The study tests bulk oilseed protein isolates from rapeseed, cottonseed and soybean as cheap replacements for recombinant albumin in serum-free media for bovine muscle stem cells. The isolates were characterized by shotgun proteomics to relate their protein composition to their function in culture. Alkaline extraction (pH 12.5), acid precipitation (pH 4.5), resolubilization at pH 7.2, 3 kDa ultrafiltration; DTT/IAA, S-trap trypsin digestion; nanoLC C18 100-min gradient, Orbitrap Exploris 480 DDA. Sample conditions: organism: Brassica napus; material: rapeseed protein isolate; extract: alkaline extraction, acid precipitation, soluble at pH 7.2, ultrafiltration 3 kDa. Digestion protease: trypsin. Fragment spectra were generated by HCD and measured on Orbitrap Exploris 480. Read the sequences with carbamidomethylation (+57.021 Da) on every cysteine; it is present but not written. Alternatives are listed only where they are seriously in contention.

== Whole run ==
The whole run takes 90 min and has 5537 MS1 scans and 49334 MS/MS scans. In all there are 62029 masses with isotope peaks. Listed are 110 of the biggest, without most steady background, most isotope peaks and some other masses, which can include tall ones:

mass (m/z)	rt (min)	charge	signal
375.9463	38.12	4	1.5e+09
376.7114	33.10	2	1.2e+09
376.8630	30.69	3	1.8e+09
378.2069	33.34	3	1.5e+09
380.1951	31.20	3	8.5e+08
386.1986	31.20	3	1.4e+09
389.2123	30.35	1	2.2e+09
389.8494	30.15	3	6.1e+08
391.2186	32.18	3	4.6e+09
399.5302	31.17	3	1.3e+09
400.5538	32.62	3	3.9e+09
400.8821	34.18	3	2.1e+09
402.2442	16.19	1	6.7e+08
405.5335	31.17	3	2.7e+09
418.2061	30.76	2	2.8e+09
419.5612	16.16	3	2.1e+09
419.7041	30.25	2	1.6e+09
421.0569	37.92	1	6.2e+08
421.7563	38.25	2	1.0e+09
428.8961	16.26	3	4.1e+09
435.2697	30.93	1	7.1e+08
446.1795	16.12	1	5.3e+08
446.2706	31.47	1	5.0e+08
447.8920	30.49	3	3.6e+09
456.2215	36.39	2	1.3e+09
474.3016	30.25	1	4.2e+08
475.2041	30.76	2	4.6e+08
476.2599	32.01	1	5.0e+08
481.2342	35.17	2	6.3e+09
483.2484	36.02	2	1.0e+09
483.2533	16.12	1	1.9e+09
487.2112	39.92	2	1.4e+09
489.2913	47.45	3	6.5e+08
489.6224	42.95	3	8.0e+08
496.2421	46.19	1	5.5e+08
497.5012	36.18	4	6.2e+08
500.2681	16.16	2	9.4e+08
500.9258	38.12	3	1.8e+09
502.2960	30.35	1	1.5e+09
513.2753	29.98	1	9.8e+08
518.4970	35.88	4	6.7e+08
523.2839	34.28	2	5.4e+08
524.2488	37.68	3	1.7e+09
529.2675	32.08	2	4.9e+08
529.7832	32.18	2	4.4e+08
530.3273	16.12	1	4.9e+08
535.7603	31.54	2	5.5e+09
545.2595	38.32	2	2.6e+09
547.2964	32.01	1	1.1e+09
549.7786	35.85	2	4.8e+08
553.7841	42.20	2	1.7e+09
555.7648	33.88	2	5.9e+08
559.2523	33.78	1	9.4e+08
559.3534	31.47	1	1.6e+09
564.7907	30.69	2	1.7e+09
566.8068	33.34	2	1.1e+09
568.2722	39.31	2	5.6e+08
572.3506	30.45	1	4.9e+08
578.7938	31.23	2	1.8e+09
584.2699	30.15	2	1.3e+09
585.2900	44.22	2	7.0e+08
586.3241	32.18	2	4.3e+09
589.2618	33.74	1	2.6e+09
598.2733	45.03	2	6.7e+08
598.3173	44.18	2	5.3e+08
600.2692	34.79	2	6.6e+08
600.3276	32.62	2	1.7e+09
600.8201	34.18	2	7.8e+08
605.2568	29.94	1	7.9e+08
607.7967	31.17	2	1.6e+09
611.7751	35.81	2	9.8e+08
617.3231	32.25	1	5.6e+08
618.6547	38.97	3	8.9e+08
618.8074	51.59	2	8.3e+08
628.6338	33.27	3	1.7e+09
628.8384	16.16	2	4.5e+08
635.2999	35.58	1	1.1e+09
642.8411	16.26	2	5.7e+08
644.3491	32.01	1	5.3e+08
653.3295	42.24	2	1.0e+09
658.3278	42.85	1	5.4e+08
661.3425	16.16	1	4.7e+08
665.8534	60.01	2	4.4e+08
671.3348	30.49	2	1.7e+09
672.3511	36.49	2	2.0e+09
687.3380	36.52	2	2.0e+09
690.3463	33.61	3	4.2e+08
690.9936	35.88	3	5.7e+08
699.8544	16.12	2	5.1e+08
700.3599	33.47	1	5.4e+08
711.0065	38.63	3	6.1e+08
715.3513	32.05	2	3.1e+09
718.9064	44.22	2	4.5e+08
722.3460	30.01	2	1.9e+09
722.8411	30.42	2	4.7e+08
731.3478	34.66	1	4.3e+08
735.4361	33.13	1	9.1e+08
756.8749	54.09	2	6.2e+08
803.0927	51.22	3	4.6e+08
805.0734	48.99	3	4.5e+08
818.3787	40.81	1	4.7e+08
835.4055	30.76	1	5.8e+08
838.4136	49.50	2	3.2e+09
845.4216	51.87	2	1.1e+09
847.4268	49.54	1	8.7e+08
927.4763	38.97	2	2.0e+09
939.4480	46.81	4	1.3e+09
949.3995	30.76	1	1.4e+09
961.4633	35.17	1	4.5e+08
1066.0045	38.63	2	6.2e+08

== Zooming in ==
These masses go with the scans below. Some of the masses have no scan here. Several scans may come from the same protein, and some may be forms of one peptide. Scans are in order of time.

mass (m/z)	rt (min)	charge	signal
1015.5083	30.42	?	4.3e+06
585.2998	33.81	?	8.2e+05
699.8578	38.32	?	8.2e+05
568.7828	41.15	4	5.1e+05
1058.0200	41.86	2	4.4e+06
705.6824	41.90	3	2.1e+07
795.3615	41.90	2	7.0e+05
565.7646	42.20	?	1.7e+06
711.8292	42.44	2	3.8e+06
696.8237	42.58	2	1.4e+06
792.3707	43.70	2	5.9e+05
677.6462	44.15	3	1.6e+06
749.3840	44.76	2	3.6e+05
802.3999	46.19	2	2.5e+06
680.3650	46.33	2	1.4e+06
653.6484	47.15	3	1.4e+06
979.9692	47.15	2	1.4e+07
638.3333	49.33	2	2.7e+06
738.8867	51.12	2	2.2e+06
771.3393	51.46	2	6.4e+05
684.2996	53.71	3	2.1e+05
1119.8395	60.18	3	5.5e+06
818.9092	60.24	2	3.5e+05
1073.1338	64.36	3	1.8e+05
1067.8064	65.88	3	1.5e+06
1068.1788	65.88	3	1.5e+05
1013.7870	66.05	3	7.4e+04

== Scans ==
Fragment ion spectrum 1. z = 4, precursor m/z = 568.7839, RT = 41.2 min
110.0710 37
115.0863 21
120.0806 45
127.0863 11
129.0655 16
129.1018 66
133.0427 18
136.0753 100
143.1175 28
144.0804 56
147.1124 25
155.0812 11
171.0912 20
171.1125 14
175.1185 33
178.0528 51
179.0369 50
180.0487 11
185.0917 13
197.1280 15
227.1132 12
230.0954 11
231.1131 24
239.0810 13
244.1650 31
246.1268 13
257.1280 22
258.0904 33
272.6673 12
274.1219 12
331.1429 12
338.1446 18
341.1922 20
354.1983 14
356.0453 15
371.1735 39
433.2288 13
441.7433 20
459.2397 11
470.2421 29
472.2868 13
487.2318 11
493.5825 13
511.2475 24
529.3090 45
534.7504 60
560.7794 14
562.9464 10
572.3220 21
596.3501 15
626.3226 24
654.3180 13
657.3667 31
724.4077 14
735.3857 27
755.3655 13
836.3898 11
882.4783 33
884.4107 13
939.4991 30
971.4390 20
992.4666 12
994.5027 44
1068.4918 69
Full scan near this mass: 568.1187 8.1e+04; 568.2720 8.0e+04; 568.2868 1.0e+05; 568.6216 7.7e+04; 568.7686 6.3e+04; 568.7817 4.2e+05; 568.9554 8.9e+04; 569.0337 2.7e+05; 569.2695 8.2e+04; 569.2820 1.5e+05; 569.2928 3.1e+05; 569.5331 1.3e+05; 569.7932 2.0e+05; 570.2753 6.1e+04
Labelled peaks:
ion	m/z
y1+ +K	147.1124
y3+ +HG	341.1922
y6+ +GEV	626.3226
y7+ +E	755.3655
y8+ +E	884.4107
y9+ +S	971.4390
y10+ +P	1068.4918
y10++	534.7504
b4+	459.2397
b5+ +L	572.3220
b6+ +Y	735.3857
b8+ +PC	992.4666
y1-H2O+	129.1018
internal-GCL	331.1429
internal-PCI	371.1735
internal-PCIV	470.2421
immonium H	110.0710
immonium C(cam)	133.0427
immonium Y	136.0753
Interpretation: LKGCLYPCIVPSEEGEVHGK, confident, 99%

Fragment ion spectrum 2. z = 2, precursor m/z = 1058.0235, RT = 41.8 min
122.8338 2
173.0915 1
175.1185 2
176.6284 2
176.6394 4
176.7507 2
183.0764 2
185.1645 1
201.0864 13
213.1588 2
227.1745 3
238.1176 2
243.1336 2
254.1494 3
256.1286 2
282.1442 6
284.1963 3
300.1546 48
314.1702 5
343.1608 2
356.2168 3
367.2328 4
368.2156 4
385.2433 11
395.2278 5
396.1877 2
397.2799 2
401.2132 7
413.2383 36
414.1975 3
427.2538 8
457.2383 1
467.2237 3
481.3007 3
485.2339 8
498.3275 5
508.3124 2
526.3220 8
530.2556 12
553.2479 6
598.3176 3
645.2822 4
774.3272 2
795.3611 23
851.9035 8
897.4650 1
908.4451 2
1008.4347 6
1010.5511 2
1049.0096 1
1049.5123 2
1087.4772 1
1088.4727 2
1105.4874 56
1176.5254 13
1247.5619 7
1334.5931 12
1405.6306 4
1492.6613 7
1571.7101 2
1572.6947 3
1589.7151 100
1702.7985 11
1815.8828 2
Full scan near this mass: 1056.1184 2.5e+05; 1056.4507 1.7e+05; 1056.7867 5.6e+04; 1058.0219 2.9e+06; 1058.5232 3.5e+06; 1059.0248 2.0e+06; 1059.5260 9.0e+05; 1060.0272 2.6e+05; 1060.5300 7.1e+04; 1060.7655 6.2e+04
Labelled peaks:
ion	m/z
y1+ +R	175.1185
y3+ +PE	401.2132
y4+ +E	530.2556
y5+ +D	645.2822
y6+ +E	774.3272
y8+ +PH	1008.4347
y9+ +P	1105.4874
y10+ +A	1176.5254
y11+ +A	1247.5619
y12+ +S	1334.5931
y13+ +A	1405.6306
y14+ +S	1492.6613
y15+ +P	1589.7151
y15++	795.3611
y16+ +L	1702.7985
y16++	851.9035
y17+ +I	1815.8828
y17++	908.4451
b2+ +EA	201.0864
b3+ +V	300.1546
b4+ +I	413.2383
b5+ +L	526.3220
b11+	1010.5511
y9-H2O+	1087.4772
y15-H2O+	1571.7101
y15-NH3+	1572.6947
b2-H2O+	183.0764
b3-H2O+	282.1442
b4-H2O+	395.2278
b5-H2O+	508.3124
a2+	173.0915
a4+	385.2433
a5+	498.3275
precursor-H2O++	1049.0096
precursor-NH3++	1049.5123
internal-VI-CO	185.1645
internal-VI	213.1588
internal-IL	227.1745
internal-PSA-H2O	238.1176
internal-PSA	256.1286
internal-AVI	284.1963
internal-PSAS	343.1608
internal-AVIL	397.2799
internal-PSASA	414.1975
internal-PSASAA	485.2339
y9-H2O+ iso1	1088.4727
Interpretation: EAVILPSASAAPPHEDEPER, confident, 99%

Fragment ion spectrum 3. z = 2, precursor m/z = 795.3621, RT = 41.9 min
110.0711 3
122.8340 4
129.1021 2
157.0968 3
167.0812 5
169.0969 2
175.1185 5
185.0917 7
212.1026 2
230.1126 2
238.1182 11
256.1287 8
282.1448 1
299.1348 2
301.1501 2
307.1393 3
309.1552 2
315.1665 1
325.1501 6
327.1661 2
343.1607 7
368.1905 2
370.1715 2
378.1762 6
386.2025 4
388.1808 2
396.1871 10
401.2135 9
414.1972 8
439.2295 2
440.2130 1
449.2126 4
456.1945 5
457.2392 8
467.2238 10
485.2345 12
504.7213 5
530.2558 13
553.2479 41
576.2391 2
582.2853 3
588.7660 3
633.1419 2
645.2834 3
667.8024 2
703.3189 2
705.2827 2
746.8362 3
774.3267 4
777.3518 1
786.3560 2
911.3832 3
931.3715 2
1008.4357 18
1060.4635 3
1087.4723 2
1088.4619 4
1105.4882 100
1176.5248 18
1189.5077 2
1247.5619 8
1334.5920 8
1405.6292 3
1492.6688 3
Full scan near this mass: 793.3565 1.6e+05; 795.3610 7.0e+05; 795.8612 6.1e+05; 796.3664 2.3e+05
Against scan 2, the neutral mass is about 525.32 Da lighter. Shared peaks include that scan's y6+, y8+, y9+, y10+, y11+, y12+, y13+ and y14+. Moved by the same mass: scan 2's b11+ to 485.2345 (b6+ here).
Labelled peaks:
ion	m/z
y1+ +R	175.1185
y3+ +PE	401.2135
y4+ +E	530.2558
y5+ +D	645.2834
y6+ +E	774.3267
y7+ +H	911.3832
y7++	456.1945
y8+ +P	1008.4357
y8++	504.7213
y9+ +P	1105.4882
y9++	553.2479
y10+ +A	1176.5248
y10++	588.7660
y11+ +A	1247.5619
y12+ +S	1334.5920
y12++	667.8024
y13+ +A	1405.6292
y13++	703.3189
y14+ +S	1492.6688
y14++	746.8362
b2+ +PS	185.0917
b3+ +A	256.1287
b4+ +S	343.1607
b5+ +A	414.1972
b6+ +A	485.2345
b7+ +P	582.2853
b11+	1060.4635
b12+ +E	1189.5077
y9-H2O+	1087.4723
y9-NH3+	1088.4619
b2-H2O+	167.0812
b3-H2O+	238.1182
b4-H2O+	325.1501
b5-H2O+	396.1871
b6-H2O+	467.2238
a2+	157.0968
a4+	315.1665
a5+	386.2025
a6+	457.2392
precursor-H2O++	786.3560
internal-AP	169.0969
internal-ASA-H2O	212.1026
internal-ASA	230.1126
internal-ASAA	301.1501
internal-SAAP	327.1661
internal-PPHED	576.2391
internal-PPHEDE	705.2827
immonium H	110.0711
Interpretation: PSASAAPPHEDEPER, confident, 99%

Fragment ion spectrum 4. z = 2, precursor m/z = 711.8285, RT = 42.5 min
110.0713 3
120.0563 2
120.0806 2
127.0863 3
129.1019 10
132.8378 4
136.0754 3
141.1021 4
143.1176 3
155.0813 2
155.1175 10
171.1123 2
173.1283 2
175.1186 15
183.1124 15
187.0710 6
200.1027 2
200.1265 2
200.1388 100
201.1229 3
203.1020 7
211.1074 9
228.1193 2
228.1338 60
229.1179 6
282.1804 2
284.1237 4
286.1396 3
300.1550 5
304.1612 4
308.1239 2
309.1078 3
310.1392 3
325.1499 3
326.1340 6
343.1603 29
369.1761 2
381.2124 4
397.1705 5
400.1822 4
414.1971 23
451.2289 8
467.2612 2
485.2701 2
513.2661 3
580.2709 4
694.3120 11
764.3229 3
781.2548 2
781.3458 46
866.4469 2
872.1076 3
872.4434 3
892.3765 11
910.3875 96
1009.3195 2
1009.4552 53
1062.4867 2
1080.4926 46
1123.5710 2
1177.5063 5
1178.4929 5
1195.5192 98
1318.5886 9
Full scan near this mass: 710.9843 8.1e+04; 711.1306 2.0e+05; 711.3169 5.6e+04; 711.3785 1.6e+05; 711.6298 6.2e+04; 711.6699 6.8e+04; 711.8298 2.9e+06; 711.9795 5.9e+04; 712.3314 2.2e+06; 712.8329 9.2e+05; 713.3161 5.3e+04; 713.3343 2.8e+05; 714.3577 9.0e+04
Labelled peaks:
ion	m/z
y1+ +R	175.1186
y2+ +E	304.1612
y3+ +F	451.2289
y4+ +E	580.2709
y5+ +N	694.3120
y6+ +S	781.3458
y7+ +E	910.3875
y8+ +V	1009.4552
y9+ +A	1080.4926
y10+ +D	1195.5192
b2+ +NL	228.1338
b3+ +D	343.1603
b4+ +A	414.1971
b5+ +V	513.2661
y6-NH3+	764.3229
y7-H2O+	892.3765
y9-H2O+	1062.4867
y10-H2O+	1177.5063
y10-NH3+	1178.4929
b2-NH3+	211.1074
b3-H2O+	325.1499
b3-NH3+	326.1340
b4-NH3+	397.1705
a2+	200.1388
a5+	485.2701
internal-AV-CO	143.1176
internal-AV	171.1123
internal-DA	187.0710
internal-LD-CO	201.1229
internal-LD	229.1179
internal-DAV	286.1396
internal-LDA	300.1550
immonium F	120.0806
Interpretation: NLDAVESNEFER, confident, 99%

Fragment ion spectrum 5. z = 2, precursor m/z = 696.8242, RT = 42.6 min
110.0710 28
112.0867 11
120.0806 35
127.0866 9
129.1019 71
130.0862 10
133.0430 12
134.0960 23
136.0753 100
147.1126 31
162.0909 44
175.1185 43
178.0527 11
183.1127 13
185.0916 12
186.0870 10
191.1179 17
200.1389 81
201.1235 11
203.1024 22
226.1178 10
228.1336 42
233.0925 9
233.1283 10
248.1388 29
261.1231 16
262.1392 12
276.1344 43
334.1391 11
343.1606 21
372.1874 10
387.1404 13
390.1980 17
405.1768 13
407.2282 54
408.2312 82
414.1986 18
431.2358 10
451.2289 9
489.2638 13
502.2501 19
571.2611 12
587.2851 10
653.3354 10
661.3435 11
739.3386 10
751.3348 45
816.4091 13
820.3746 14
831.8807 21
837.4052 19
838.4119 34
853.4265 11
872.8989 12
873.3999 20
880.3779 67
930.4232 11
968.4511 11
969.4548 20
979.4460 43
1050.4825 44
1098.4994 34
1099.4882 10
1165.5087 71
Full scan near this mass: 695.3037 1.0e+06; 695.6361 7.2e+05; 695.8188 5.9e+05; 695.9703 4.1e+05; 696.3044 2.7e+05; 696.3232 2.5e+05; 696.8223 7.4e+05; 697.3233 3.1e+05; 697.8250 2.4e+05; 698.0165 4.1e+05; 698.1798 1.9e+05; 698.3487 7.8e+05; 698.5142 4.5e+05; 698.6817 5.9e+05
Labelled peaks:
ion	m/z
y1+ +R	175.1185
y3+ +FE	451.2289
y6+ +GNE	751.3348
y7+ +E	880.3779
y8+ +V	979.4460
y9+ +A	1050.4825
y10+ +D	1165.5087
b2+ +NL	228.1336
b3+ +D	343.1606
b4+ +A	414.1986
a2+	200.1389
immonium R-NH3	112.0867
immonium F	120.0806
Interpretation: NLDAVEGNEFER, confident, 99%

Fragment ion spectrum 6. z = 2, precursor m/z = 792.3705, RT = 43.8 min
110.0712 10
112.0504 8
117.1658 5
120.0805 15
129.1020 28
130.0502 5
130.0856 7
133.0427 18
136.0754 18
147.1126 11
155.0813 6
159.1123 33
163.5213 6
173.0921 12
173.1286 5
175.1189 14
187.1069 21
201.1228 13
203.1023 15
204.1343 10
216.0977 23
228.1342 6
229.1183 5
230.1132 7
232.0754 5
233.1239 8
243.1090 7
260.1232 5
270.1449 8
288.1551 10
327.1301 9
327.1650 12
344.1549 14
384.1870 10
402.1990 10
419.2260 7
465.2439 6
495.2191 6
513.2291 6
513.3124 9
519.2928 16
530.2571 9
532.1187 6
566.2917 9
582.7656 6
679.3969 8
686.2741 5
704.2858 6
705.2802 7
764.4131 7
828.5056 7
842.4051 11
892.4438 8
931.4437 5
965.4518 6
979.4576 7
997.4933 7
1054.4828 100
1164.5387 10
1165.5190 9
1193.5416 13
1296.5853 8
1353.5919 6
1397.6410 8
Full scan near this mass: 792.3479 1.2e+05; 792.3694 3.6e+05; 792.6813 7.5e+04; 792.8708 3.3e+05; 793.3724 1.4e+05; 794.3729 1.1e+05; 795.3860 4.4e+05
Labelled peaks:
ion	m/z
y2+ +KG	204.1343
y4+ +NF	465.2439
y5+ +T	566.2917
y7+ +FE	842.4051
y9+ +PD	1054.4828
y11+ +NQ	1296.5853
y12+ +T	1397.6410
b2+ +SV	187.1069
b3+ +T	288.1551
b4+ +N	402.1990
b5+ +Q	530.2571
y10-H2O+	1164.5387
y10-NH3+	1165.5190
y10-H2O++	582.7656
b3-H2O+	270.1449
b4-H2O+	384.1870
b5-NH3+	513.2291
a2+	159.1123
internal-VT-CO	173.1286
internal-VT	201.1228
internal-TN	216.0977
internal-NQ	243.1090
internal-TNQ	344.1549
internal-PDFETN	704.2858
immonium F	120.0805
Interpretation: SVTNQPDFETNFKG, confident, 99%

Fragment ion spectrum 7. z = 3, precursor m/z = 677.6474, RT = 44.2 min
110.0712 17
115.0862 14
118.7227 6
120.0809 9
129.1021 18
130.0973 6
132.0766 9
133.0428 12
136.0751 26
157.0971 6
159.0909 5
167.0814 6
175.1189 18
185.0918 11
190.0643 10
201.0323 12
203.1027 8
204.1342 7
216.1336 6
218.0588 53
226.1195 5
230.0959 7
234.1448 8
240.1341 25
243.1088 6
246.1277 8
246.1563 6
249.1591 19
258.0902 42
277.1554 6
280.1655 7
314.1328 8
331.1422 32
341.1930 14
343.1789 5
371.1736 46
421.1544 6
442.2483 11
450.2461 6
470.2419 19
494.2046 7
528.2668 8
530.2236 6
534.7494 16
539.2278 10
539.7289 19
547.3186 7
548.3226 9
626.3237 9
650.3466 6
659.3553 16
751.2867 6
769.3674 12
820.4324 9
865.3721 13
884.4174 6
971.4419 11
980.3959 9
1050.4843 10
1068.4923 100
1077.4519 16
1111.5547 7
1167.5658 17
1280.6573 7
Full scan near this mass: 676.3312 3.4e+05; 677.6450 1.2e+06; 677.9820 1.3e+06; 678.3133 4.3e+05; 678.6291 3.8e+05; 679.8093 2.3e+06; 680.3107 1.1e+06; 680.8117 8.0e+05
Compared with scan 1, the neutral mass is about 241.19 Da lighter. The peaks in common include that scan's y3+, y6+, y8+, y9+, y10+ and y10++. Moved by the same mass: scan 1's b4+ to 218.0588 (b2+ here), b5+ to 331.1422 (b3+ here), b6+ to 494.2046 (b4+ here), b8+ to 751.2867 (b6+ here).
Labelled peaks:
ion	m/z
y2+ +GK	204.1342
y3+ +H	341.1930
y6+ +GEV	626.3237
y8+ +EE	884.4174
y9+ +S	971.4419
y10+ +P	1068.4923
y10++	534.7494
y11+ +V	1167.5658
y12+ +I	1280.6573
y14++ +PC	769.3674
b2+ +GC	218.0588
b3+ +L	331.1422
b4+ +Y	494.2046
b6+ +PC	751.2867
y1-H2O+	129.1021
y10-H2O+	1050.4843
a2+	190.0643
internal-PS-CO	157.0971
internal-PS-H2O	167.0814
internal-PS	185.0918
internal-PC-CO	230.0959
internal-LY-CO	249.1591
internal-PC	258.0902
internal-LY	277.1554
internal-PSE	314.1328
internal-PCI	371.1736
internal-YPC	421.1544
internal-PCIV	470.2419
immonium H	110.0712
immonium C(cam)	133.0428
immonium Y	136.0751
Interpretation: GCLYPCIVPSEEGEVHGK, confident, 99%

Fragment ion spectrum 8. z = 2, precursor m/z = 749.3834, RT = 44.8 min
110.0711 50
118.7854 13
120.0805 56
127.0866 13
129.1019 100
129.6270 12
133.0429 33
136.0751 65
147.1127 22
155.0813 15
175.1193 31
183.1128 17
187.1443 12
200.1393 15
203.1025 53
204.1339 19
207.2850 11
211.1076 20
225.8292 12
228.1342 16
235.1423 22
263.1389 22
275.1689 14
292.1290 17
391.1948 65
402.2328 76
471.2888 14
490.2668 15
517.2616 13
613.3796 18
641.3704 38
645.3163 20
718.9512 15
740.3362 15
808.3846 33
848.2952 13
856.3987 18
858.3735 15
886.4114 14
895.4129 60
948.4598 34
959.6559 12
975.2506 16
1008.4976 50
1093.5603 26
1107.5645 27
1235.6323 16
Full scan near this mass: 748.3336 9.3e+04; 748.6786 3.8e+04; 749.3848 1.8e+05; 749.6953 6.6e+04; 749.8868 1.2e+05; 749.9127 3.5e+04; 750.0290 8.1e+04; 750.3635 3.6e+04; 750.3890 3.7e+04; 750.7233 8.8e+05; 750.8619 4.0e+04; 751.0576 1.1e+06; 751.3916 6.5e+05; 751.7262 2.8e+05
Labelled peaks:
ion	m/z
y1+ +K	147.1127
y2+ +G	204.1339
y4+ +PT	402.2328
y5+ +D	517.2616
y7+ +GA	645.3163
y8+ +Y	808.3846
y9+ +S	895.4129
y10+ +I	1008.4976
y11+ +V	1107.5645
y12+ +Q	1235.6323
b2+ +VY	263.1389
b3+ +Q	391.1948
b4+ +V	490.2668
y1-H2O+	129.1019
a2+	235.1423
internal-QV-CO	200.1393
internal-QV	228.1342
internal-YQ	292.1290
immonium Y	136.0751
Interpretation: VYQVISYGADPTGK, confident, 99%

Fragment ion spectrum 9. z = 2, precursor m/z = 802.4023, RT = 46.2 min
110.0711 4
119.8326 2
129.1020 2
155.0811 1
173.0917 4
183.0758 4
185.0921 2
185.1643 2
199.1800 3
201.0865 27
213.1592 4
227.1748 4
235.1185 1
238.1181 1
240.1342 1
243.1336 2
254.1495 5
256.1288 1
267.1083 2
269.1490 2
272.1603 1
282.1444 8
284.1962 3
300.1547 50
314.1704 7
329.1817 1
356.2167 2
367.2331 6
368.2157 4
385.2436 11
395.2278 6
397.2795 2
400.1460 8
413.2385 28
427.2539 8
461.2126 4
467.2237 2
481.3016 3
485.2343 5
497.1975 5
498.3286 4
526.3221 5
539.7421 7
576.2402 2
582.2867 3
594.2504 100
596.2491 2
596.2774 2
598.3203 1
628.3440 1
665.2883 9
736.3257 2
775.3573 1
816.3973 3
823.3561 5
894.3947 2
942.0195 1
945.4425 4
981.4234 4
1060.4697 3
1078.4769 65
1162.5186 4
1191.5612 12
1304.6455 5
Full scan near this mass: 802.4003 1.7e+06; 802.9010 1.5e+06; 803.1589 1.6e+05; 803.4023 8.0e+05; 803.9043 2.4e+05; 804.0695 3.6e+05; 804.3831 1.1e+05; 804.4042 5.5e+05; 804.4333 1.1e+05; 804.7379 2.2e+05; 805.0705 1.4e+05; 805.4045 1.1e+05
Relative to scan 2, this peptide measures about 511.24 Da lighter. Recurring here: scan 2's b2+, b3+, b4+ and b5+. Shifted by that mass: scan 2's y8+ to 497.1975 (y4+ here), y9+ to 594.2504 (y5+ here), y10+ to 665.2883 (y6+ here), y11+ to 736.3257 (y7+ here), y12+ to 823.3561 (y8+ here).
Labelled peaks:
ion	m/z
y3+ +HED	400.1460
y4+ +P	497.1975
y5+ +P	594.2504
y6+ +A	665.2883
y7+ +A	736.3257
y8+ +S	823.3561
y9+ +A	894.3947
y10+ +S	981.4234
y11+ +P	1078.4769
y11++	539.7421
y12+ +L	1191.5612
y13+ +I	1304.6455
b2+ +EA	201.0865
b3+ +V	300.1547
b4+ +I	413.2385
b5+ +L	526.3221
y5-H2O+	576.2402
y11-H2O+	1060.4697
b2-H2O+	183.0758
b3-H2O+	282.1444
b4-H2O+	395.2278
a2+	173.0917
a3+	272.1603
a4+	385.2436
a5+	498.3286
internal-PS	185.0921
internal-VI-CO	185.1643
internal-IL-CO	199.1800
internal-VI	213.1592
internal-IL	227.1748
internal-PH	235.1185
internal-PSA-H2O	238.1181
internal-AAP	240.1342
internal-PSA	256.1288
internal-HE	267.1083
internal-AVI	284.1962
internal-AVIL	397.2795
internal-PPHE	461.2126
internal-PSASAA	485.2343
immonium H	110.0711
Interpretation: EAVILPSASAAPPHED, confident, 99%

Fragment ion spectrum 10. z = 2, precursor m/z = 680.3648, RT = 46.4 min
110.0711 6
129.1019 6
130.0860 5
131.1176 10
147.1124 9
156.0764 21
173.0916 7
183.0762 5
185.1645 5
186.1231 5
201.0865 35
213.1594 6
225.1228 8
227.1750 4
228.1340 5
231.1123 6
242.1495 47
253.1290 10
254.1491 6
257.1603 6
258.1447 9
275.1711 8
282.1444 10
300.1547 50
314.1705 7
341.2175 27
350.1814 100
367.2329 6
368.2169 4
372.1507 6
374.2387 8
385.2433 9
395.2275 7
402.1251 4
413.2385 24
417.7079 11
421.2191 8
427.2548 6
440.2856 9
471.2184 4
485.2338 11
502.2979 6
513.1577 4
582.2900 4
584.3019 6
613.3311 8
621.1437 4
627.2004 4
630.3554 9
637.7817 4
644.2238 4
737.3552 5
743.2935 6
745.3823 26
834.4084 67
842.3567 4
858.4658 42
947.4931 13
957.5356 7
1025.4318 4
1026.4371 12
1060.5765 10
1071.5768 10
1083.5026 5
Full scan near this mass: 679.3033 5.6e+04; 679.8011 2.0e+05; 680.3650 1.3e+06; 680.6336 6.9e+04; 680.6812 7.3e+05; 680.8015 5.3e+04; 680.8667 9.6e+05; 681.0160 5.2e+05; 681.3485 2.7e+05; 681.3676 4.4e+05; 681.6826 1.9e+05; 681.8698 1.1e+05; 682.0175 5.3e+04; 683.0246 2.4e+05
Relative to scan 9, the neutral mass is about 244.08 Da lighter. The peaks in common include scan 9's b2+, b3+ and b4+. Shifted by that mass: that scan's y3+ to 156.0764 (y1+ here), y4+ to 253.1290 (y2+ here), y5+ to 350.1814 (y3+ here), y6+ to 421.2191 (y4+ here), y10+ to 737.3552 (y8+ here).
Labelled peaks:
ion	m/z
y1+ +H	156.0764
y2+ +P	253.1290
y3+ +P	350.1814
y4+ +A	421.2191
y8+	737.3552
y9+ +P	834.4084
y9++	417.7079
y10+ +L	947.4931
y11+ +I	1060.5765
b2+ +EA	201.0865
b3+ +V	300.1547
b4+ +I	413.2385
b2-H2O+	183.0762
b3-H2O+	282.1444
b4-H2O+	395.2275
a2+	173.0916
a4+	385.2433
internal-VI-CO	185.1645
internal-VI	213.1594
internal-IL	227.1750
internal-PSASAA	485.2338
immonium H	110.0711
Interpretation: EAVILPSASAAPPH, confident, 99%

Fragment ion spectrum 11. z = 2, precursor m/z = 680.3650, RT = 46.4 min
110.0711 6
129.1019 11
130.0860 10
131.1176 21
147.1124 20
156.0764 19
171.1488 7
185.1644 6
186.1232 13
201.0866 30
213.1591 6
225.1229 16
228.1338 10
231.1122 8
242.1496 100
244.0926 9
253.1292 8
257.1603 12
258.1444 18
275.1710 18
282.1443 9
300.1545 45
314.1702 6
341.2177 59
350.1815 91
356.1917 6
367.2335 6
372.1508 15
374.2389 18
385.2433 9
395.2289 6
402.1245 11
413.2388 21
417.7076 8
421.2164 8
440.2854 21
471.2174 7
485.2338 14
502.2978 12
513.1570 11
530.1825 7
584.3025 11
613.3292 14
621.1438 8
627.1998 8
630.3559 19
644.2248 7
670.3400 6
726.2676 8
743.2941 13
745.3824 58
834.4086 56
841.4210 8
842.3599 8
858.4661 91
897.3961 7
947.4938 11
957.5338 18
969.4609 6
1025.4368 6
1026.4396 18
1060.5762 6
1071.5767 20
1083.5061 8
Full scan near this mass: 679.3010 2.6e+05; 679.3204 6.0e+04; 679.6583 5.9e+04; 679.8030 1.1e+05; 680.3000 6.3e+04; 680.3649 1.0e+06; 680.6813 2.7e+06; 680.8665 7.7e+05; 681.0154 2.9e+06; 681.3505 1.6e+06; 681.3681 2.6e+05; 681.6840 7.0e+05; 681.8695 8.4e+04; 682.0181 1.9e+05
Same precursor as scan 10 and at about the same time. Recurring here: that scan's y1+, y2+, y3+, y4+, y9+, y9++, y10+ and y11+.
Labelled peaks:
ion	m/z
y1+ +H	156.0764
y2+ +P	253.1292
y3+ +P	350.1815
y4+ +A	421.2164
y9+	834.4086
y9++	417.7076
y10+ +L	947.4938
y11+ +I	1060.5762
b2+ +EA	201.0866
b3+ +V	300.1545
b4+ +I	413.2388
b3-H2O+	282.1443
b4-H2O+	395.2289
a4+	385.2433
internal-PSASAA	485.2338
immonium H	110.0711
Interpretation: EAVILPSASAAPPH, confident, 99%

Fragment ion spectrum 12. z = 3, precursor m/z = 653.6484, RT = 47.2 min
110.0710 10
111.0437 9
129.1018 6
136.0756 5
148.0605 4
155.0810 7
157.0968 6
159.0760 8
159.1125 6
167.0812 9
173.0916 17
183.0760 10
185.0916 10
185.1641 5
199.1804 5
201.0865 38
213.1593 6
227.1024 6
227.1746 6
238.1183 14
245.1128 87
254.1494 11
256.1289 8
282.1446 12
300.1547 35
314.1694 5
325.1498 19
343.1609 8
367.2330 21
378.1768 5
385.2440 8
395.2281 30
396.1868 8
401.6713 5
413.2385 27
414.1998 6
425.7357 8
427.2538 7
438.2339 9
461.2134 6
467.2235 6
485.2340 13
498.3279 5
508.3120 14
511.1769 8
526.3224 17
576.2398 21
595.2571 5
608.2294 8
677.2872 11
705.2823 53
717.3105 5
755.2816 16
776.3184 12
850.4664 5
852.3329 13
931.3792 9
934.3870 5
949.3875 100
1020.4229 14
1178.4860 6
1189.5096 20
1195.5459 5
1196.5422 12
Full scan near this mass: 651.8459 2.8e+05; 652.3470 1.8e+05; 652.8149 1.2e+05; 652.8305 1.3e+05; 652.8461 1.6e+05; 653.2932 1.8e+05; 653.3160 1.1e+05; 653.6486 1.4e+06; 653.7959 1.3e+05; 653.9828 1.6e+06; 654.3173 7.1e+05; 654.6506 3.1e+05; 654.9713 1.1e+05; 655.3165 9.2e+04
Compared with scan 2, this peptide measures about 156.11 Da lighter. Shared peaks include scan 2's b2+, b3+, b4+ and b5+. Moved by the same mass, divided by the ion's charge: that scan's y8+ to 852.3329 (y7+ here), y9+ to 949.3875 (y8+ here), y10+ to 1020.4229 (y9+ here), y12+ to 1178.4860 (y11+ here), y15++ to 717.3105 (y14++ here).
Labelled peaks:
ion	m/z
y1+ +E	148.0605
y2+ +P	245.1128
y6+	755.2816
y7+ +P	852.3329
y8+ +P	949.3875
y9+ +A	1020.4229
y11+ +SA	1178.4860
y14++ +PSA	717.3105
b2+ +EA	201.0865
b3+ +V	300.1547
b4+ +I	413.2385
b5+ +L	526.3224
y2-H2O+	227.1024
y8-H2O+	931.3792
b2-H2O+	183.0760
b3-H2O+	282.1446
b4-H2O+	395.2281
b5-H2O+	508.3120
b9-H2O+	850.4664
a2+	173.0916
a4+	385.2440
a5+	498.3279
internal-PS-CO	157.0968
internal-SA	159.0760
internal-PS-H2O	167.0812
internal-PS	185.0916
internal-VI-CO	185.1641
internal-IL-CO	199.1804
internal-VI	213.1593
internal-IL	227.1746
internal-PSA-H2O	238.1183
internal-PSA	256.1289
internal-PSAS	343.1609
internal-PSASA	414.1998
internal-PPHE	461.2134
internal-PSASAA	485.2340
internal-HEDE	511.1769
internal-PPHED	576.2398
internal-PHEDE	608.2294
internal-PPHEDE	705.2823
immonium H	110.0710
Interpretation: EAVILPSASAAPPHEDEPE, confident, 99%

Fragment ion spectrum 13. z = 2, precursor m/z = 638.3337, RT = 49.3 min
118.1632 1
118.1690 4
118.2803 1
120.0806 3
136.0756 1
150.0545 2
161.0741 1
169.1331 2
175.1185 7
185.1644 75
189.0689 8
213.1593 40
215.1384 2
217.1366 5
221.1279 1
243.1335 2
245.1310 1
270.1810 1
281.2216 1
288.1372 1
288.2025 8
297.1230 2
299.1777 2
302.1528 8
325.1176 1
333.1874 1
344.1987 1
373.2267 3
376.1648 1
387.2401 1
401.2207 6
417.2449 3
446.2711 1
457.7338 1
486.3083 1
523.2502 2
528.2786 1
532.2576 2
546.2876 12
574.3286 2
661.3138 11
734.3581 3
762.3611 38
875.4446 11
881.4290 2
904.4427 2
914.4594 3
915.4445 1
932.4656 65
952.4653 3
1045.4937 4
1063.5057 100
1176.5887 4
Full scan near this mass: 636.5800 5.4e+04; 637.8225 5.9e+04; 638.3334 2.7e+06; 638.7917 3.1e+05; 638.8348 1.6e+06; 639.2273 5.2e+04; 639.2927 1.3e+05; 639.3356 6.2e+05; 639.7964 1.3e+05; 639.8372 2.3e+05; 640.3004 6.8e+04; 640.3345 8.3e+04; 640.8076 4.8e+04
Labelled peaks:
ion	m/z
y1+ +R	175.1185
y2+ +L	288.2025
y3+ +E	417.2449
y4+ +E	546.2876
y5+ +D	661.3138
y6+ +T	762.3611
y7+ +L	875.4446
y8+ +G	932.4656
y9+ +M	1063.5057
y9++	532.2576
y10+ +I	1176.5887
b2+ +VI	213.1593
b3+ +M	344.1987
b4+ +G	401.2207
y4-H2O+	528.2786
y8-H2O+	914.4594
y8-NH3+	915.4445
y8-H2O++	457.7338
y9-H2O+	1045.4937
y9-H2O++	523.2502
a2+	185.1644
a4+	373.2267
internal-MG-CO	161.0741
internal-MG	189.0689
internal-LT	215.1384
internal-IM-CO	217.1366
internal-EL	243.1335
internal-IM	245.1310
internal-IMG	302.1528
Interpretation: VIMGLTDEELR, confident, 99%

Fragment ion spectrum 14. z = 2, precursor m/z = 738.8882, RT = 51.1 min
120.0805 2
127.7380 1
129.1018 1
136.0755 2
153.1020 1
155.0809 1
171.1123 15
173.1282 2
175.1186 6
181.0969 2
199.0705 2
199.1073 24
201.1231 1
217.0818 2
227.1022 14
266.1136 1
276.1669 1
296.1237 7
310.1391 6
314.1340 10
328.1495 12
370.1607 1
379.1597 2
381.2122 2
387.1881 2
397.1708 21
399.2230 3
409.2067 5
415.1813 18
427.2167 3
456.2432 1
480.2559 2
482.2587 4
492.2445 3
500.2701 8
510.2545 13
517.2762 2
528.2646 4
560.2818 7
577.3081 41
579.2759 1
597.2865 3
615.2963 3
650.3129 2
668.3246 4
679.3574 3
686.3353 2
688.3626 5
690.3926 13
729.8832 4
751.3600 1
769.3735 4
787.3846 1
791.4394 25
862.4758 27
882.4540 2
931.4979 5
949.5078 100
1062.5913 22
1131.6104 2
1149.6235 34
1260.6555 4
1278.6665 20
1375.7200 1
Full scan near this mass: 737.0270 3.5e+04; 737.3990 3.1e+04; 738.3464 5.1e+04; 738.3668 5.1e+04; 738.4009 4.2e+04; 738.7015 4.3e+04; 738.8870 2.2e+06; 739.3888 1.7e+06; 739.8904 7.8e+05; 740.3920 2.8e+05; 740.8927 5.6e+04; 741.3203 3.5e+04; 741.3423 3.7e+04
Labelled peaks:
ion	m/z
y1+ +R	175.1186
y2+ +T	276.1669
y4+ +GF	480.2559
y5+ +P	577.3081
y6+ +L	690.3926
y7+ +T	791.4394
y8+ +A	862.4758
y9+ +S	949.5078
y10+ +I	1062.5913
y11+ +S	1149.6235
y12+ +E	1278.6665
y13+ +P	1375.7200
y13++	688.3626
b2+ +TP	199.1073
b3+ +E	328.1495
b4+ +S	415.1813
b5+ +I	528.2646
b6+ +S	615.2963
b7+ +A	686.3353
b8+ +T	787.3846
y5-NH3+	560.2818
y9-H2O+	931.4979
y11-H2O+	1131.6104
y12-H2O+	1260.6555
y13-H2O++	679.3574
b2-H2O+	181.0969
b3-H2O+	310.1391
b4-H2O+	397.1708
b5-H2O+	510.2545
b6-H2O+	597.2865
b7-H2O+	668.3246
b8-H2O+	769.3735
b9-H2O+	882.4540
a2+	171.1123
a4+	387.1881
a5+	500.2701
precursor-H2O++	729.8832
internal-PG	155.0809
internal-SI-CO	173.1282
internal-ES-H2O	199.0705
internal-SI	201.1231
internal-ES	217.0818
internal-PE	227.1022
internal-PES-H2O	296.1237
internal-PES	314.1340
internal-PESI	427.2167
immonium F	120.0805
Interpretation: TPESISATLPGFTR, confident, 99%

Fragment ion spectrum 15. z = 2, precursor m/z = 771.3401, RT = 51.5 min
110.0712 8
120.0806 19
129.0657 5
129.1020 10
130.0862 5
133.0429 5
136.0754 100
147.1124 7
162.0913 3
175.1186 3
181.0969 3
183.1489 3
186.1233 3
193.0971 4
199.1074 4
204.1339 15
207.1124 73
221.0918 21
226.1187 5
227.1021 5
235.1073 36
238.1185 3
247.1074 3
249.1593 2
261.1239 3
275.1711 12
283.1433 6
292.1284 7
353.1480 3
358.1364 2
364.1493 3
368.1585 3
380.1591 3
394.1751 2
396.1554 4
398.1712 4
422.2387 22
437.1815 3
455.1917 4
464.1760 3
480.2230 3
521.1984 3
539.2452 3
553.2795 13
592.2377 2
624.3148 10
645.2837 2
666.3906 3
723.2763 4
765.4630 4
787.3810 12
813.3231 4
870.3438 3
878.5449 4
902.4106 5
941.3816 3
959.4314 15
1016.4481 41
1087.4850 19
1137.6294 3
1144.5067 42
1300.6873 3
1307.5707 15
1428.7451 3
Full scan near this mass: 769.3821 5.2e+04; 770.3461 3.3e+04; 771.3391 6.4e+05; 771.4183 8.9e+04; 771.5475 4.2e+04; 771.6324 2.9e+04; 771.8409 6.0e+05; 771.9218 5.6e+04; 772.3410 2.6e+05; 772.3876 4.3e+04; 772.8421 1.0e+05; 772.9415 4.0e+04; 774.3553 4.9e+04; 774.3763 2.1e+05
Labelled peaks:
ion	m/z
y1+ +K	147.1124
y2+ +G	204.1339
y3+ +A	275.1711
y4+ +F	422.2387
y5+ +M	553.2795
y6+ +A	624.3148
y7+ +Y	787.3810
y8+ +D	902.4106
y9+ +G	959.4314
y10+ +G	1016.4481
y11+ +A	1087.4850
y12+ +G	1144.5067
y13+ +Y	1307.5707
b2+ +SF	235.1073
b3+ +Y	398.1712
b4+ +G	455.1917
y1-H2O+	129.1020
y1-NH3+	130.0862
y2-H2O+	186.1233
y13-H2O++	645.2837
b3-H2O+	380.1591
b4-H2O+	437.1815
a2+	207.1124
internal-GA	129.0657
internal-YG-CO	193.0971
internal-YG	221.0918
internal-YGA	292.1284
internal-FYG	368.1585
immonium F	120.0806
immonium Y	136.0754
Interpretation: SFYGAGGDYAMFAGK, confident, 99%

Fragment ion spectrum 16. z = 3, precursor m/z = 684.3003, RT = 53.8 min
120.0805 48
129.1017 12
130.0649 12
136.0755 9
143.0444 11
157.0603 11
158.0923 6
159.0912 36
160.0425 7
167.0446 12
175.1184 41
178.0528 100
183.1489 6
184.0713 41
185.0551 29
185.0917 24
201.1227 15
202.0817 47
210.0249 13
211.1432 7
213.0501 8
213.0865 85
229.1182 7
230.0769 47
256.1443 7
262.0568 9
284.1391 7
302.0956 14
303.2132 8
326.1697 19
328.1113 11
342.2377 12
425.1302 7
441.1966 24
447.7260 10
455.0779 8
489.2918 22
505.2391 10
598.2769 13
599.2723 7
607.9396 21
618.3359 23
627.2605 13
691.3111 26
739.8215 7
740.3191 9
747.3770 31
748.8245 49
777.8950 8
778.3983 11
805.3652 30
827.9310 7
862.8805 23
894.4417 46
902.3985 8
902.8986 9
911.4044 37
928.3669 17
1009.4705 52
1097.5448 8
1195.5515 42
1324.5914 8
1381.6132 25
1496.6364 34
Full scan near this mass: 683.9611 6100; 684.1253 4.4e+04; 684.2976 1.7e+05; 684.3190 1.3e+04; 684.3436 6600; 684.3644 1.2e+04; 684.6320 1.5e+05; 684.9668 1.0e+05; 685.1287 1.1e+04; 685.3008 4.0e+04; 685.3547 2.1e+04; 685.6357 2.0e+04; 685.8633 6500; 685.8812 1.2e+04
Labelled peaks:
ion	m/z
y1+ +R	175.1184
y2+ +K	303.2132
y3+ +W	489.2918
y4+ +E	618.3359
y5+ +E	747.3770
y6+ +F	894.4417
y6++	447.7260
y7+ +D	1009.4705
y7++	505.2391
y8+ +W	1195.5515
y8++	598.2769
y9+ +E	1324.5914
y10+ +G	1381.6132
y10++	691.3111
y11+ +D	1496.6364
y11++	748.8245
y12++ +L	805.3652
y13++ +D	862.8805
y14++ +P	911.4044
y14+++	607.9396
b2+ +ND	230.0769
y1-NH3+	158.0923
y11-H2O++	739.8215
y14-H2O++	902.3985
y14-NH3++	902.8986
b2-NH3+	213.0501
b4-NH3+	425.1302
a2+	202.0817
internal-DP-CO	185.0917
internal-DL-CO	201.1227
internal-DP	213.0865
internal-DL	229.1182
internal-DGE	302.0956
internal-PDL	326.1697
internal-DPD	328.1113
internal-DPDL	441.1966
internal-PDLDGE	627.2605
immonium F	120.0805
immonium W	159.0912
y11-H2O++ iso1	740.3191
Interpretation: NDPDLDGEWDFEEWKR, confident, 99%

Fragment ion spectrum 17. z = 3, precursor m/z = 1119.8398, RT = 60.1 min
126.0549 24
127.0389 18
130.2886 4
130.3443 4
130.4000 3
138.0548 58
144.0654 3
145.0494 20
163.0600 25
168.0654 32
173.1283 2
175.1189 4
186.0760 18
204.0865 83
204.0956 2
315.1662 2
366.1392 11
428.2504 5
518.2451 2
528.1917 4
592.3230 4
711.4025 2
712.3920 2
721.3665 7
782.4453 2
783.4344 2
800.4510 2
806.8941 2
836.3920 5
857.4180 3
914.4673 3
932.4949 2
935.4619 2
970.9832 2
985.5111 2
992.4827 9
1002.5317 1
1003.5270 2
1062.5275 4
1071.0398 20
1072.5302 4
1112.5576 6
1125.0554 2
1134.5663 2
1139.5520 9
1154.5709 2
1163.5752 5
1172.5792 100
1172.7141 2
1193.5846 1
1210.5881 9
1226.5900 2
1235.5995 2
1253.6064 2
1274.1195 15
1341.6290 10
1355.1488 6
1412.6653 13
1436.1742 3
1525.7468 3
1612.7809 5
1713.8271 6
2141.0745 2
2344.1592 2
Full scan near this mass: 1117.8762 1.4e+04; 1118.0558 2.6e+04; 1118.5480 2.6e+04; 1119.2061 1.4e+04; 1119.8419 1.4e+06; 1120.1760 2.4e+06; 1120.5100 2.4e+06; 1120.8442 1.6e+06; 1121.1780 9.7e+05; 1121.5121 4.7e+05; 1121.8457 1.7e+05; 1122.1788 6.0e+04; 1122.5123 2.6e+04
Labelled peaks:
ion	m/z
y1+ +R	175.1189
y5+	592.3230
y6+ +E	721.3665
y7+ +D	836.3920
y8+ +V	935.4619
y9+ +G	992.4827
y10+ +F	1139.5520
y11+ +A	1210.5881
y12+ +M	1341.6290
y13+ +A	1412.6653
y14+ +L	1525.7468
y15+ +S	1612.7809
y15++	806.8941
y16+ +T	1713.8271
y16++	857.4180
y18++ +NL	970.9832
b3+ +SLN	315.1662
b4+ +L	428.2504
b8+	800.4510
b10+ +MA	1002.5317
b7-H2O+	711.4025
b7-NH3+	712.3920
b8-H2O+	782.4453
b9-NH3+	914.4673
b10-NH3+	985.5111
a2+	173.1283
oxonium HexNAc fragment	138.0548
oxonium HexNAc fragment	144.0654
oxonium HexNAc-2H2O	168.0654
oxonium HexNAc-H2O	186.0760
oxonium HexNAc	204.0865
oxonium HexHexNAc	366.1392
oxonium Hex2HexNAc	528.1917
Y0++	1071.0398
Y1++	1172.5792
Y2++	1274.1195
Y3++	1355.1488
Y4++	1436.1742
Y0+	2141.0745
Y1+	2344.1592
Interpretation: SLN[Glycan:HexNAc2Hex5]LTSLAMAFGVDEGTMKR, fairly confident, 90%

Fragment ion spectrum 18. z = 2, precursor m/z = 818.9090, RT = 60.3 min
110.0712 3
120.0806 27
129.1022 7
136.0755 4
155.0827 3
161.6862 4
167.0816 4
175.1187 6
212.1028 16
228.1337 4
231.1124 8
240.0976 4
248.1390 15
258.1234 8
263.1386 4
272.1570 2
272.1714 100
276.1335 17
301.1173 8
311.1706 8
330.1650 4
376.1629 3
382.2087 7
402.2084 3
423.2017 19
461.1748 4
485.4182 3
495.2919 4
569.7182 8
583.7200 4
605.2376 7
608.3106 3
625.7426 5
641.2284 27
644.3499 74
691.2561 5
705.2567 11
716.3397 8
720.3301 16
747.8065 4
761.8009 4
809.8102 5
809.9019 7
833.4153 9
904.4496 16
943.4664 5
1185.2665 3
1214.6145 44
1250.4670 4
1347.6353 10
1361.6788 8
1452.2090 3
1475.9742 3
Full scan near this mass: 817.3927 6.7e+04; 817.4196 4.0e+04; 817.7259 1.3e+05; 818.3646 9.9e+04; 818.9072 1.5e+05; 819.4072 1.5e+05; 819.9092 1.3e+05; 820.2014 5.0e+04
Labelled peaks:
ion	m/z
y1+ +R	175.1187
y2+ +P	272.1714
y6+	720.3301
y7+ +I	833.4153
y8+ +A	904.4496
y11+ +PNV	1214.6145
y12+ +F	1361.6788
b2+ +QF	276.1335
b3+ +F	423.2017
b2-H2O+	258.1234
b6-NH3+	716.3397
b12-H2O+	1347.6353
a2+	248.1390
precursor-H2O++	809.9019
internal-PN	212.1028
internal-PNV	311.1706
internal-PNVA	382.2087
internal-PNVAI	495.2919
immonium F	120.0806
Interpretation: QFFPNVAIGFEDPR, confident, 99%

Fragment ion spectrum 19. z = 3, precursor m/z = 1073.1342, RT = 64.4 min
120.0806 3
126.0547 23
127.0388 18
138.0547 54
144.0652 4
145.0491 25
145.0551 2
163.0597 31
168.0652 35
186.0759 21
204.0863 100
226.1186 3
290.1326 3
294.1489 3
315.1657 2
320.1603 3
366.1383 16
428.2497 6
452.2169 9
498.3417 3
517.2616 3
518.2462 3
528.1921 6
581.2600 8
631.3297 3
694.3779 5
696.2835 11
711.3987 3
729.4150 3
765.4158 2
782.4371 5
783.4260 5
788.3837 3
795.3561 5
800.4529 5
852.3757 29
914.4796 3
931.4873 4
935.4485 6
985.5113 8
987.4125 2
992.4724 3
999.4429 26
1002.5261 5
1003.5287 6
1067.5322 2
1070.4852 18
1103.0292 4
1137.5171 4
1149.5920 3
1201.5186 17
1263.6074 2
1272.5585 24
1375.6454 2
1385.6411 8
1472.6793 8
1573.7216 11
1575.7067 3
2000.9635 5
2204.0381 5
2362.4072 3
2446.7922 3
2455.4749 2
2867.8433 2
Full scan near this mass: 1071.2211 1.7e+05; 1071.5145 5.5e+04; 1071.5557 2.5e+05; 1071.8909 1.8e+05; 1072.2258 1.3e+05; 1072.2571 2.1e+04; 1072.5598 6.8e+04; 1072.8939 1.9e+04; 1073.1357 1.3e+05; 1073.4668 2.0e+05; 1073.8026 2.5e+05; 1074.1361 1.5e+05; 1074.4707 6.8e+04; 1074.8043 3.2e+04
Labelled peaks:
ion	m/z
y2+ +M[Oxidation]K	294.1489
y4+ +GT	452.2169
y5+ +E	581.2600
y6+ +D	696.2835
y7+ +V	795.3561
y8+ +G	852.3757
y9+ +F	999.4429
y10+ +A	1070.4852
y11+ +M	1201.5186
y12+ +A	1272.5585
y13+ +L	1385.6411
y14+ +S	1472.6793
y15+ +T	1573.7216
b3+ +SLN	315.1657
b4+ +L	428.2497
b7+ +TSL	729.4150
b8+ +A	800.4529
b9+ +M	931.4873
b10+ +A	1002.5261
b11+ +F	1149.5920
y5-CH4SO+	517.2616
y9-CH4SO+	935.4485
y11-CH4SO+	1137.5171
b7-H2O+	711.3987
b8-H2O+	782.4371
b8-NH3+	783.4260
b10-NH3+	985.5113
oxonium HexNAc fragment	138.0547
oxonium HexNAc fragment	144.0652
oxonium HexNAc-2H2O	168.0652
oxonium HexNAc-H2O	186.0759
oxonium HexNAc	204.0863
oxonium HexHexNAc	366.1383
oxonium Hex2HexNAc	528.1921
Y0+	2000.9635
Y1+	2204.0381
immonium F	120.0806
b10+ iso1	1003.5287
Interpretation: SLN[Glycan:HexNAc2Hex5]LTSLAMAFGVDEGTM[Oxidation]K, fairly confident, 90%

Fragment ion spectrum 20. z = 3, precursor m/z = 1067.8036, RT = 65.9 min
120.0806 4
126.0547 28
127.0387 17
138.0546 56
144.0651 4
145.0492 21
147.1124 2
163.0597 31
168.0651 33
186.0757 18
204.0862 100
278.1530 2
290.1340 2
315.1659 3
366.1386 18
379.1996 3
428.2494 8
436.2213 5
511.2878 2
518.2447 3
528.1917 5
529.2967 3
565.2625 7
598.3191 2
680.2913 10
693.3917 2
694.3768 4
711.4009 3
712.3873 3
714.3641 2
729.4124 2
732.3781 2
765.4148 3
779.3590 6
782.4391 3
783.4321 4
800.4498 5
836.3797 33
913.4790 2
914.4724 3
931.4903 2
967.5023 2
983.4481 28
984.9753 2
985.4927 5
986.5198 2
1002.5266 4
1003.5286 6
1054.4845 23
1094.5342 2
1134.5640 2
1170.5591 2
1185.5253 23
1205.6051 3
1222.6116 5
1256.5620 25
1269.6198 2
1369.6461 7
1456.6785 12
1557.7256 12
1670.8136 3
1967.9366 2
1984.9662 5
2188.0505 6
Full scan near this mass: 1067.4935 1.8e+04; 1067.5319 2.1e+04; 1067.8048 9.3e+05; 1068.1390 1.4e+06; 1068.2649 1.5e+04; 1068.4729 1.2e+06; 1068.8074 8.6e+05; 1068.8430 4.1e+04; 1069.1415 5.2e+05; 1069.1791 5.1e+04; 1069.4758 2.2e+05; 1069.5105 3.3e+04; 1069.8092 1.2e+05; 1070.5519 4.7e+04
Labelled peaks:
ion	m/z
y1+ +K	147.1124
y2+ +M	278.1530
y3+ +T	379.1996
y4+ +G	436.2213
y5+ +E	565.2625
y6+ +D	680.2913
y7+ +V	779.3590
y8+ +G	836.3797
y9+ +F	983.4481
y10+ +A	1054.4845
y11+ +M	1185.5253
y12+ +A	1256.5620
y13+ +L	1369.6461
y14+ +S	1456.6785
y15+ +T	1557.7256
y16+ +L	1670.8136
b3+ +SLN	315.1659
b4+ +L	428.2494
b5+ +T	529.2967
b7+ +SL	729.4124
b8+ +A	800.4498
b9+ +M	931.4903
b10+ +A	1002.5266
b5-H2O+	511.2878
b6-H2O+	598.3191
b7-H2O+	711.4009
b7-NH3+	712.3873
b8-H2O+	782.4391
b9-H2O+	913.4790
b10-NH3+	985.4927
oxonium HexNAc fragment	138.0546
oxonium HexNAc fragment	144.0651
oxonium HexNAc-2H2O	168.0651
oxonium HexNAc-H2O	186.0757
oxonium HexNAc	204.0862
oxonium HexHexNAc	366.1386
oxonium Hex2HexNAc	528.1917
Y1++	1094.5342
Y0+	1984.9662
Y1+	2188.0505
immonium F	120.0806
Interpretation: SLN[Glycan:HexNAc2Hex5]LTSLAMAFGVDEGTMK, fairly confident, 90%

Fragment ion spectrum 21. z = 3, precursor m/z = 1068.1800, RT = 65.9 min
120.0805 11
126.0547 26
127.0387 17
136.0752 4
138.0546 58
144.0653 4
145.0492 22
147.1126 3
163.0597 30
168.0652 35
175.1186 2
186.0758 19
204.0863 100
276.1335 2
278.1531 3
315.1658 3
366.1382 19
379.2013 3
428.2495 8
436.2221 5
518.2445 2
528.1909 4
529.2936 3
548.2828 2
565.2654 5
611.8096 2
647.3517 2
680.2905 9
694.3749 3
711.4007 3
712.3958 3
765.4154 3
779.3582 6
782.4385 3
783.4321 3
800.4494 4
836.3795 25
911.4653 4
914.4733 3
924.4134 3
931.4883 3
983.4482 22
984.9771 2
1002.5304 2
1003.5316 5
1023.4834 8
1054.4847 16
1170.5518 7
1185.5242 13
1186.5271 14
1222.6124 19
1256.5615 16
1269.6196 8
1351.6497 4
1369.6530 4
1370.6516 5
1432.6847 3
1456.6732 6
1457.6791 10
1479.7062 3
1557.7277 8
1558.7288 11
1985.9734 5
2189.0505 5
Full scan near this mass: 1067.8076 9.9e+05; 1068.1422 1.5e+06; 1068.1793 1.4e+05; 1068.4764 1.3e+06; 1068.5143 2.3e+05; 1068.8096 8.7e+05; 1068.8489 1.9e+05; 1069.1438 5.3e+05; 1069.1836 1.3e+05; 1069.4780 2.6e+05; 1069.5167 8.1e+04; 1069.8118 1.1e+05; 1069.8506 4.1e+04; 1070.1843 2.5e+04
Labelled peaks:
ion	m/z
y1+ +R	175.1186
y4+ +MLE	548.2828
y5+ +V	647.3517
y7+ +TY	911.4653
y10+ +PDV	1222.6124
y10++	611.8096
y11+ +E	1351.6497
y12+ +Q	1479.7062
b9+	924.4134
b10+ +V	1023.4834
b11+ +F	1170.5518
b12+ +V	1269.6196
b13+ +Y	1432.6847
b15-H2O+	1558.7288
immonium F	120.0805
immonium Y	136.0752
Interpretation: [Acetyl]-SSSGAQLHNVFVYGSFQEPDVTYVMLER, fairly confident, 90%

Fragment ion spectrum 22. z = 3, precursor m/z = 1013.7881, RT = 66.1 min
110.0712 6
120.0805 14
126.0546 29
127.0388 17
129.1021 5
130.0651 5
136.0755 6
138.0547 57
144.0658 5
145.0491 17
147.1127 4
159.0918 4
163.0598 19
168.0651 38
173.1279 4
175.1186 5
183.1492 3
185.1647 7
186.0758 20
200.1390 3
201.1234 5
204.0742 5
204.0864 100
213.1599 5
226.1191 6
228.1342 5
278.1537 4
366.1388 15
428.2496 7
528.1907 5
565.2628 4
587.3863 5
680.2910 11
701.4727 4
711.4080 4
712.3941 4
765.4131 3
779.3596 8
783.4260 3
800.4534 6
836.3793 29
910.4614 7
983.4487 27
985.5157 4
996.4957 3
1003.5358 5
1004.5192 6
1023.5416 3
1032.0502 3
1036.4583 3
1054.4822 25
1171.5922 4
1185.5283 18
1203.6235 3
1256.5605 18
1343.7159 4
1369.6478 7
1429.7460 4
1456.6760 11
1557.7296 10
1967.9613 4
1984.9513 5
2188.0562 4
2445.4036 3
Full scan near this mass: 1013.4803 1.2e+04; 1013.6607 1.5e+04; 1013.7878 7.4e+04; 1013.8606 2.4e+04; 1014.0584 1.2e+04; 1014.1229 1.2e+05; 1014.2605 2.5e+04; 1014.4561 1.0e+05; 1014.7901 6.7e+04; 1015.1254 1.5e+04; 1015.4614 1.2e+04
Labelled peaks:
ion	m/z
y1+ +K	147.1127
y2+ +M	278.1537
y5+ +EGT	565.2628
y6+ +D	680.2910
y7+ +V	779.3596
y8+ +G	836.3793
y9+ +F	983.4487
y10+ +A	1054.4822
y11+ +M	1185.5283
y12+ +A	1256.5605
y13+ +L	1369.6478
y14+ +S	1456.6760
y15+ +T	1557.7296
b2+ +SL	201.1234
b4+ +NL	428.2496
b8+	800.4534
y1-H2O+	129.1021
b7-H2O+	711.4080
b7-NH3+	712.3941
b8-NH3+	783.4260
a2+	173.1279
oxonium HexNAc fragment	138.0547
oxonium HexNAc fragment	144.0658
oxonium HexNAc-2H2O	168.0651
oxonium HexNAc-H2O	186.0758
oxonium HexNAc	204.0864
oxonium HexHexNAc	366.1388
oxonium Hex2HexNAc	528.1907
Y0+	1984.9513
Y1+	2188.0562
internal-LN-CO	200.1390
internal-LN	228.1342
immonium F	120.0805
Interpretation: SLN[Glycan:HexNAc2Hex4]LTSLAMAFGVDEGTMK, fairly confident, 90%

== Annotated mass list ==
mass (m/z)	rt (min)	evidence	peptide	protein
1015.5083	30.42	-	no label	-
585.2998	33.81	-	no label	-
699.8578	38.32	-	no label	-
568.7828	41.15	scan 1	LKGCLYPCIVPSEEGEVHGK	Putative gamma-glutamylcyclotransferase (A0A078FBA0)
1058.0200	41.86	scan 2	EAVILPSASAAPPHEDEPER	BnaC04g15710D protein (A0A078FTS7)
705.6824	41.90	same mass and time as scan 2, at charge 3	EAVILPSASAAPPHEDEPER	BnaC04g15710D protein (A0A078FTS7)
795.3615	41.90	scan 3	PSASAAPPHEDEPER	BnaC04g15710D protein (A0A078FTS7)
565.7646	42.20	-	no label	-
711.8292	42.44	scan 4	NLDAVESNEFER	Putative gamma-glutamylcyclotransferase (A0A078FBA0)
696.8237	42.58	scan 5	NLDAVEGNEFER	a variant or close relative of Putative gamma-glutamylcyclotransferase (A0A078FBA0)
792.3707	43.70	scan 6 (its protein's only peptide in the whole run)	SVTNQPDFETNFKG	ATP-dependent 6-phosphofructokinase (A0A078FZE1) (rests on one peptide)
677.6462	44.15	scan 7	GCLYPCIVPSEEGEVHGK	Putative gamma-glutamylcyclotransferase (A0A078FBA0)
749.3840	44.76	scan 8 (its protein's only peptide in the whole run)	VYQVISYGADPTGK	Rhamnogalacturonase A/B/Epimerase-like pectate lyase domain-containing protein (A0ABQ8BA59) (rests on one peptide)
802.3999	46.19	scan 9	EAVILPSASAAPPHED	BnaC04g15710D protein (A0A078FTS7)
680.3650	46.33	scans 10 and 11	EAVILPSASAAPPH	BnaC04g15710D protein (A0A078FTS7)
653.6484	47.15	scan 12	EAVILPSASAAPPHEDEPE	BnaC04g15710D protein (A0A078FTS7)
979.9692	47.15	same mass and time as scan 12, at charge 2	EAVILPSASAAPPHEDEPE	BnaC04g15710D protein (A0A078FTS7)
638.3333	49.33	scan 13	VIMGLTDEELR	Putative gamma-glutamylcyclotransferase (A0A078FBA0)
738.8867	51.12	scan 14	TPESISATLPGFTR	Putative gamma-glutamylcyclotransferase (A0A078FBA0)
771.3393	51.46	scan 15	SFYGAGGDYAMFAGK	hypothetical protein (A0A078HH09)
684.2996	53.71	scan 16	NDPDLDGEWDFEEWKR	Putative gamma-glutamylcyclotransferase (A0A078FBA0)
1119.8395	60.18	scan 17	SLN[Glycan:HexNAc2Hex5]LTSLAMAFGVDEGTMKR	BnaC04g15710D protein (A0A078FTS7)
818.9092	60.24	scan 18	QFFPNVAIGFEDPR	PABS domain-containing protein (A0ABQ7YK26)
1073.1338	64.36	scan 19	SLN[Glycan:HexNAc2Hex5]LTSLAMAFGVDEGTM[Oxidation]K	BnaC04g15710D protein (A0A078FTS7)
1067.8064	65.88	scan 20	SLN[Glycan:HexNAc2Hex5]LTSLAMAFGVDEGTMK	BnaC04g15710D protein (A0A078FTS7)
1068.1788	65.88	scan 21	[Acetyl]-SSSGAQLHNVFVYGSFQEPDVTYVMLER	Putative gamma-glutamylcyclotransferase (A0A078FBA0)
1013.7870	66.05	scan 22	SLN[Glycan:HexNAc2Hex4]LTSLAMAFGVDEGTMK	BnaC04g15710D protein (A0A078FTS7)

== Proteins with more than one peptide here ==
- Scans 1, 4, 5, 7, 13, 14, 16 and 21: 8 peptides of Putative gamma-glutamylcyclotransferase (BnaC06g12680D, A0A078FBA0) or of its close relatives.
- Scans 2, 3, 9, 10, 11, 12, 17, 19, 20 and 22: 7 peptides of BnaC04g15710D protein (BnaC04g15710D, A0A078FTS7). These scans cover residues 419-438 and 445-464 of its 472 residues.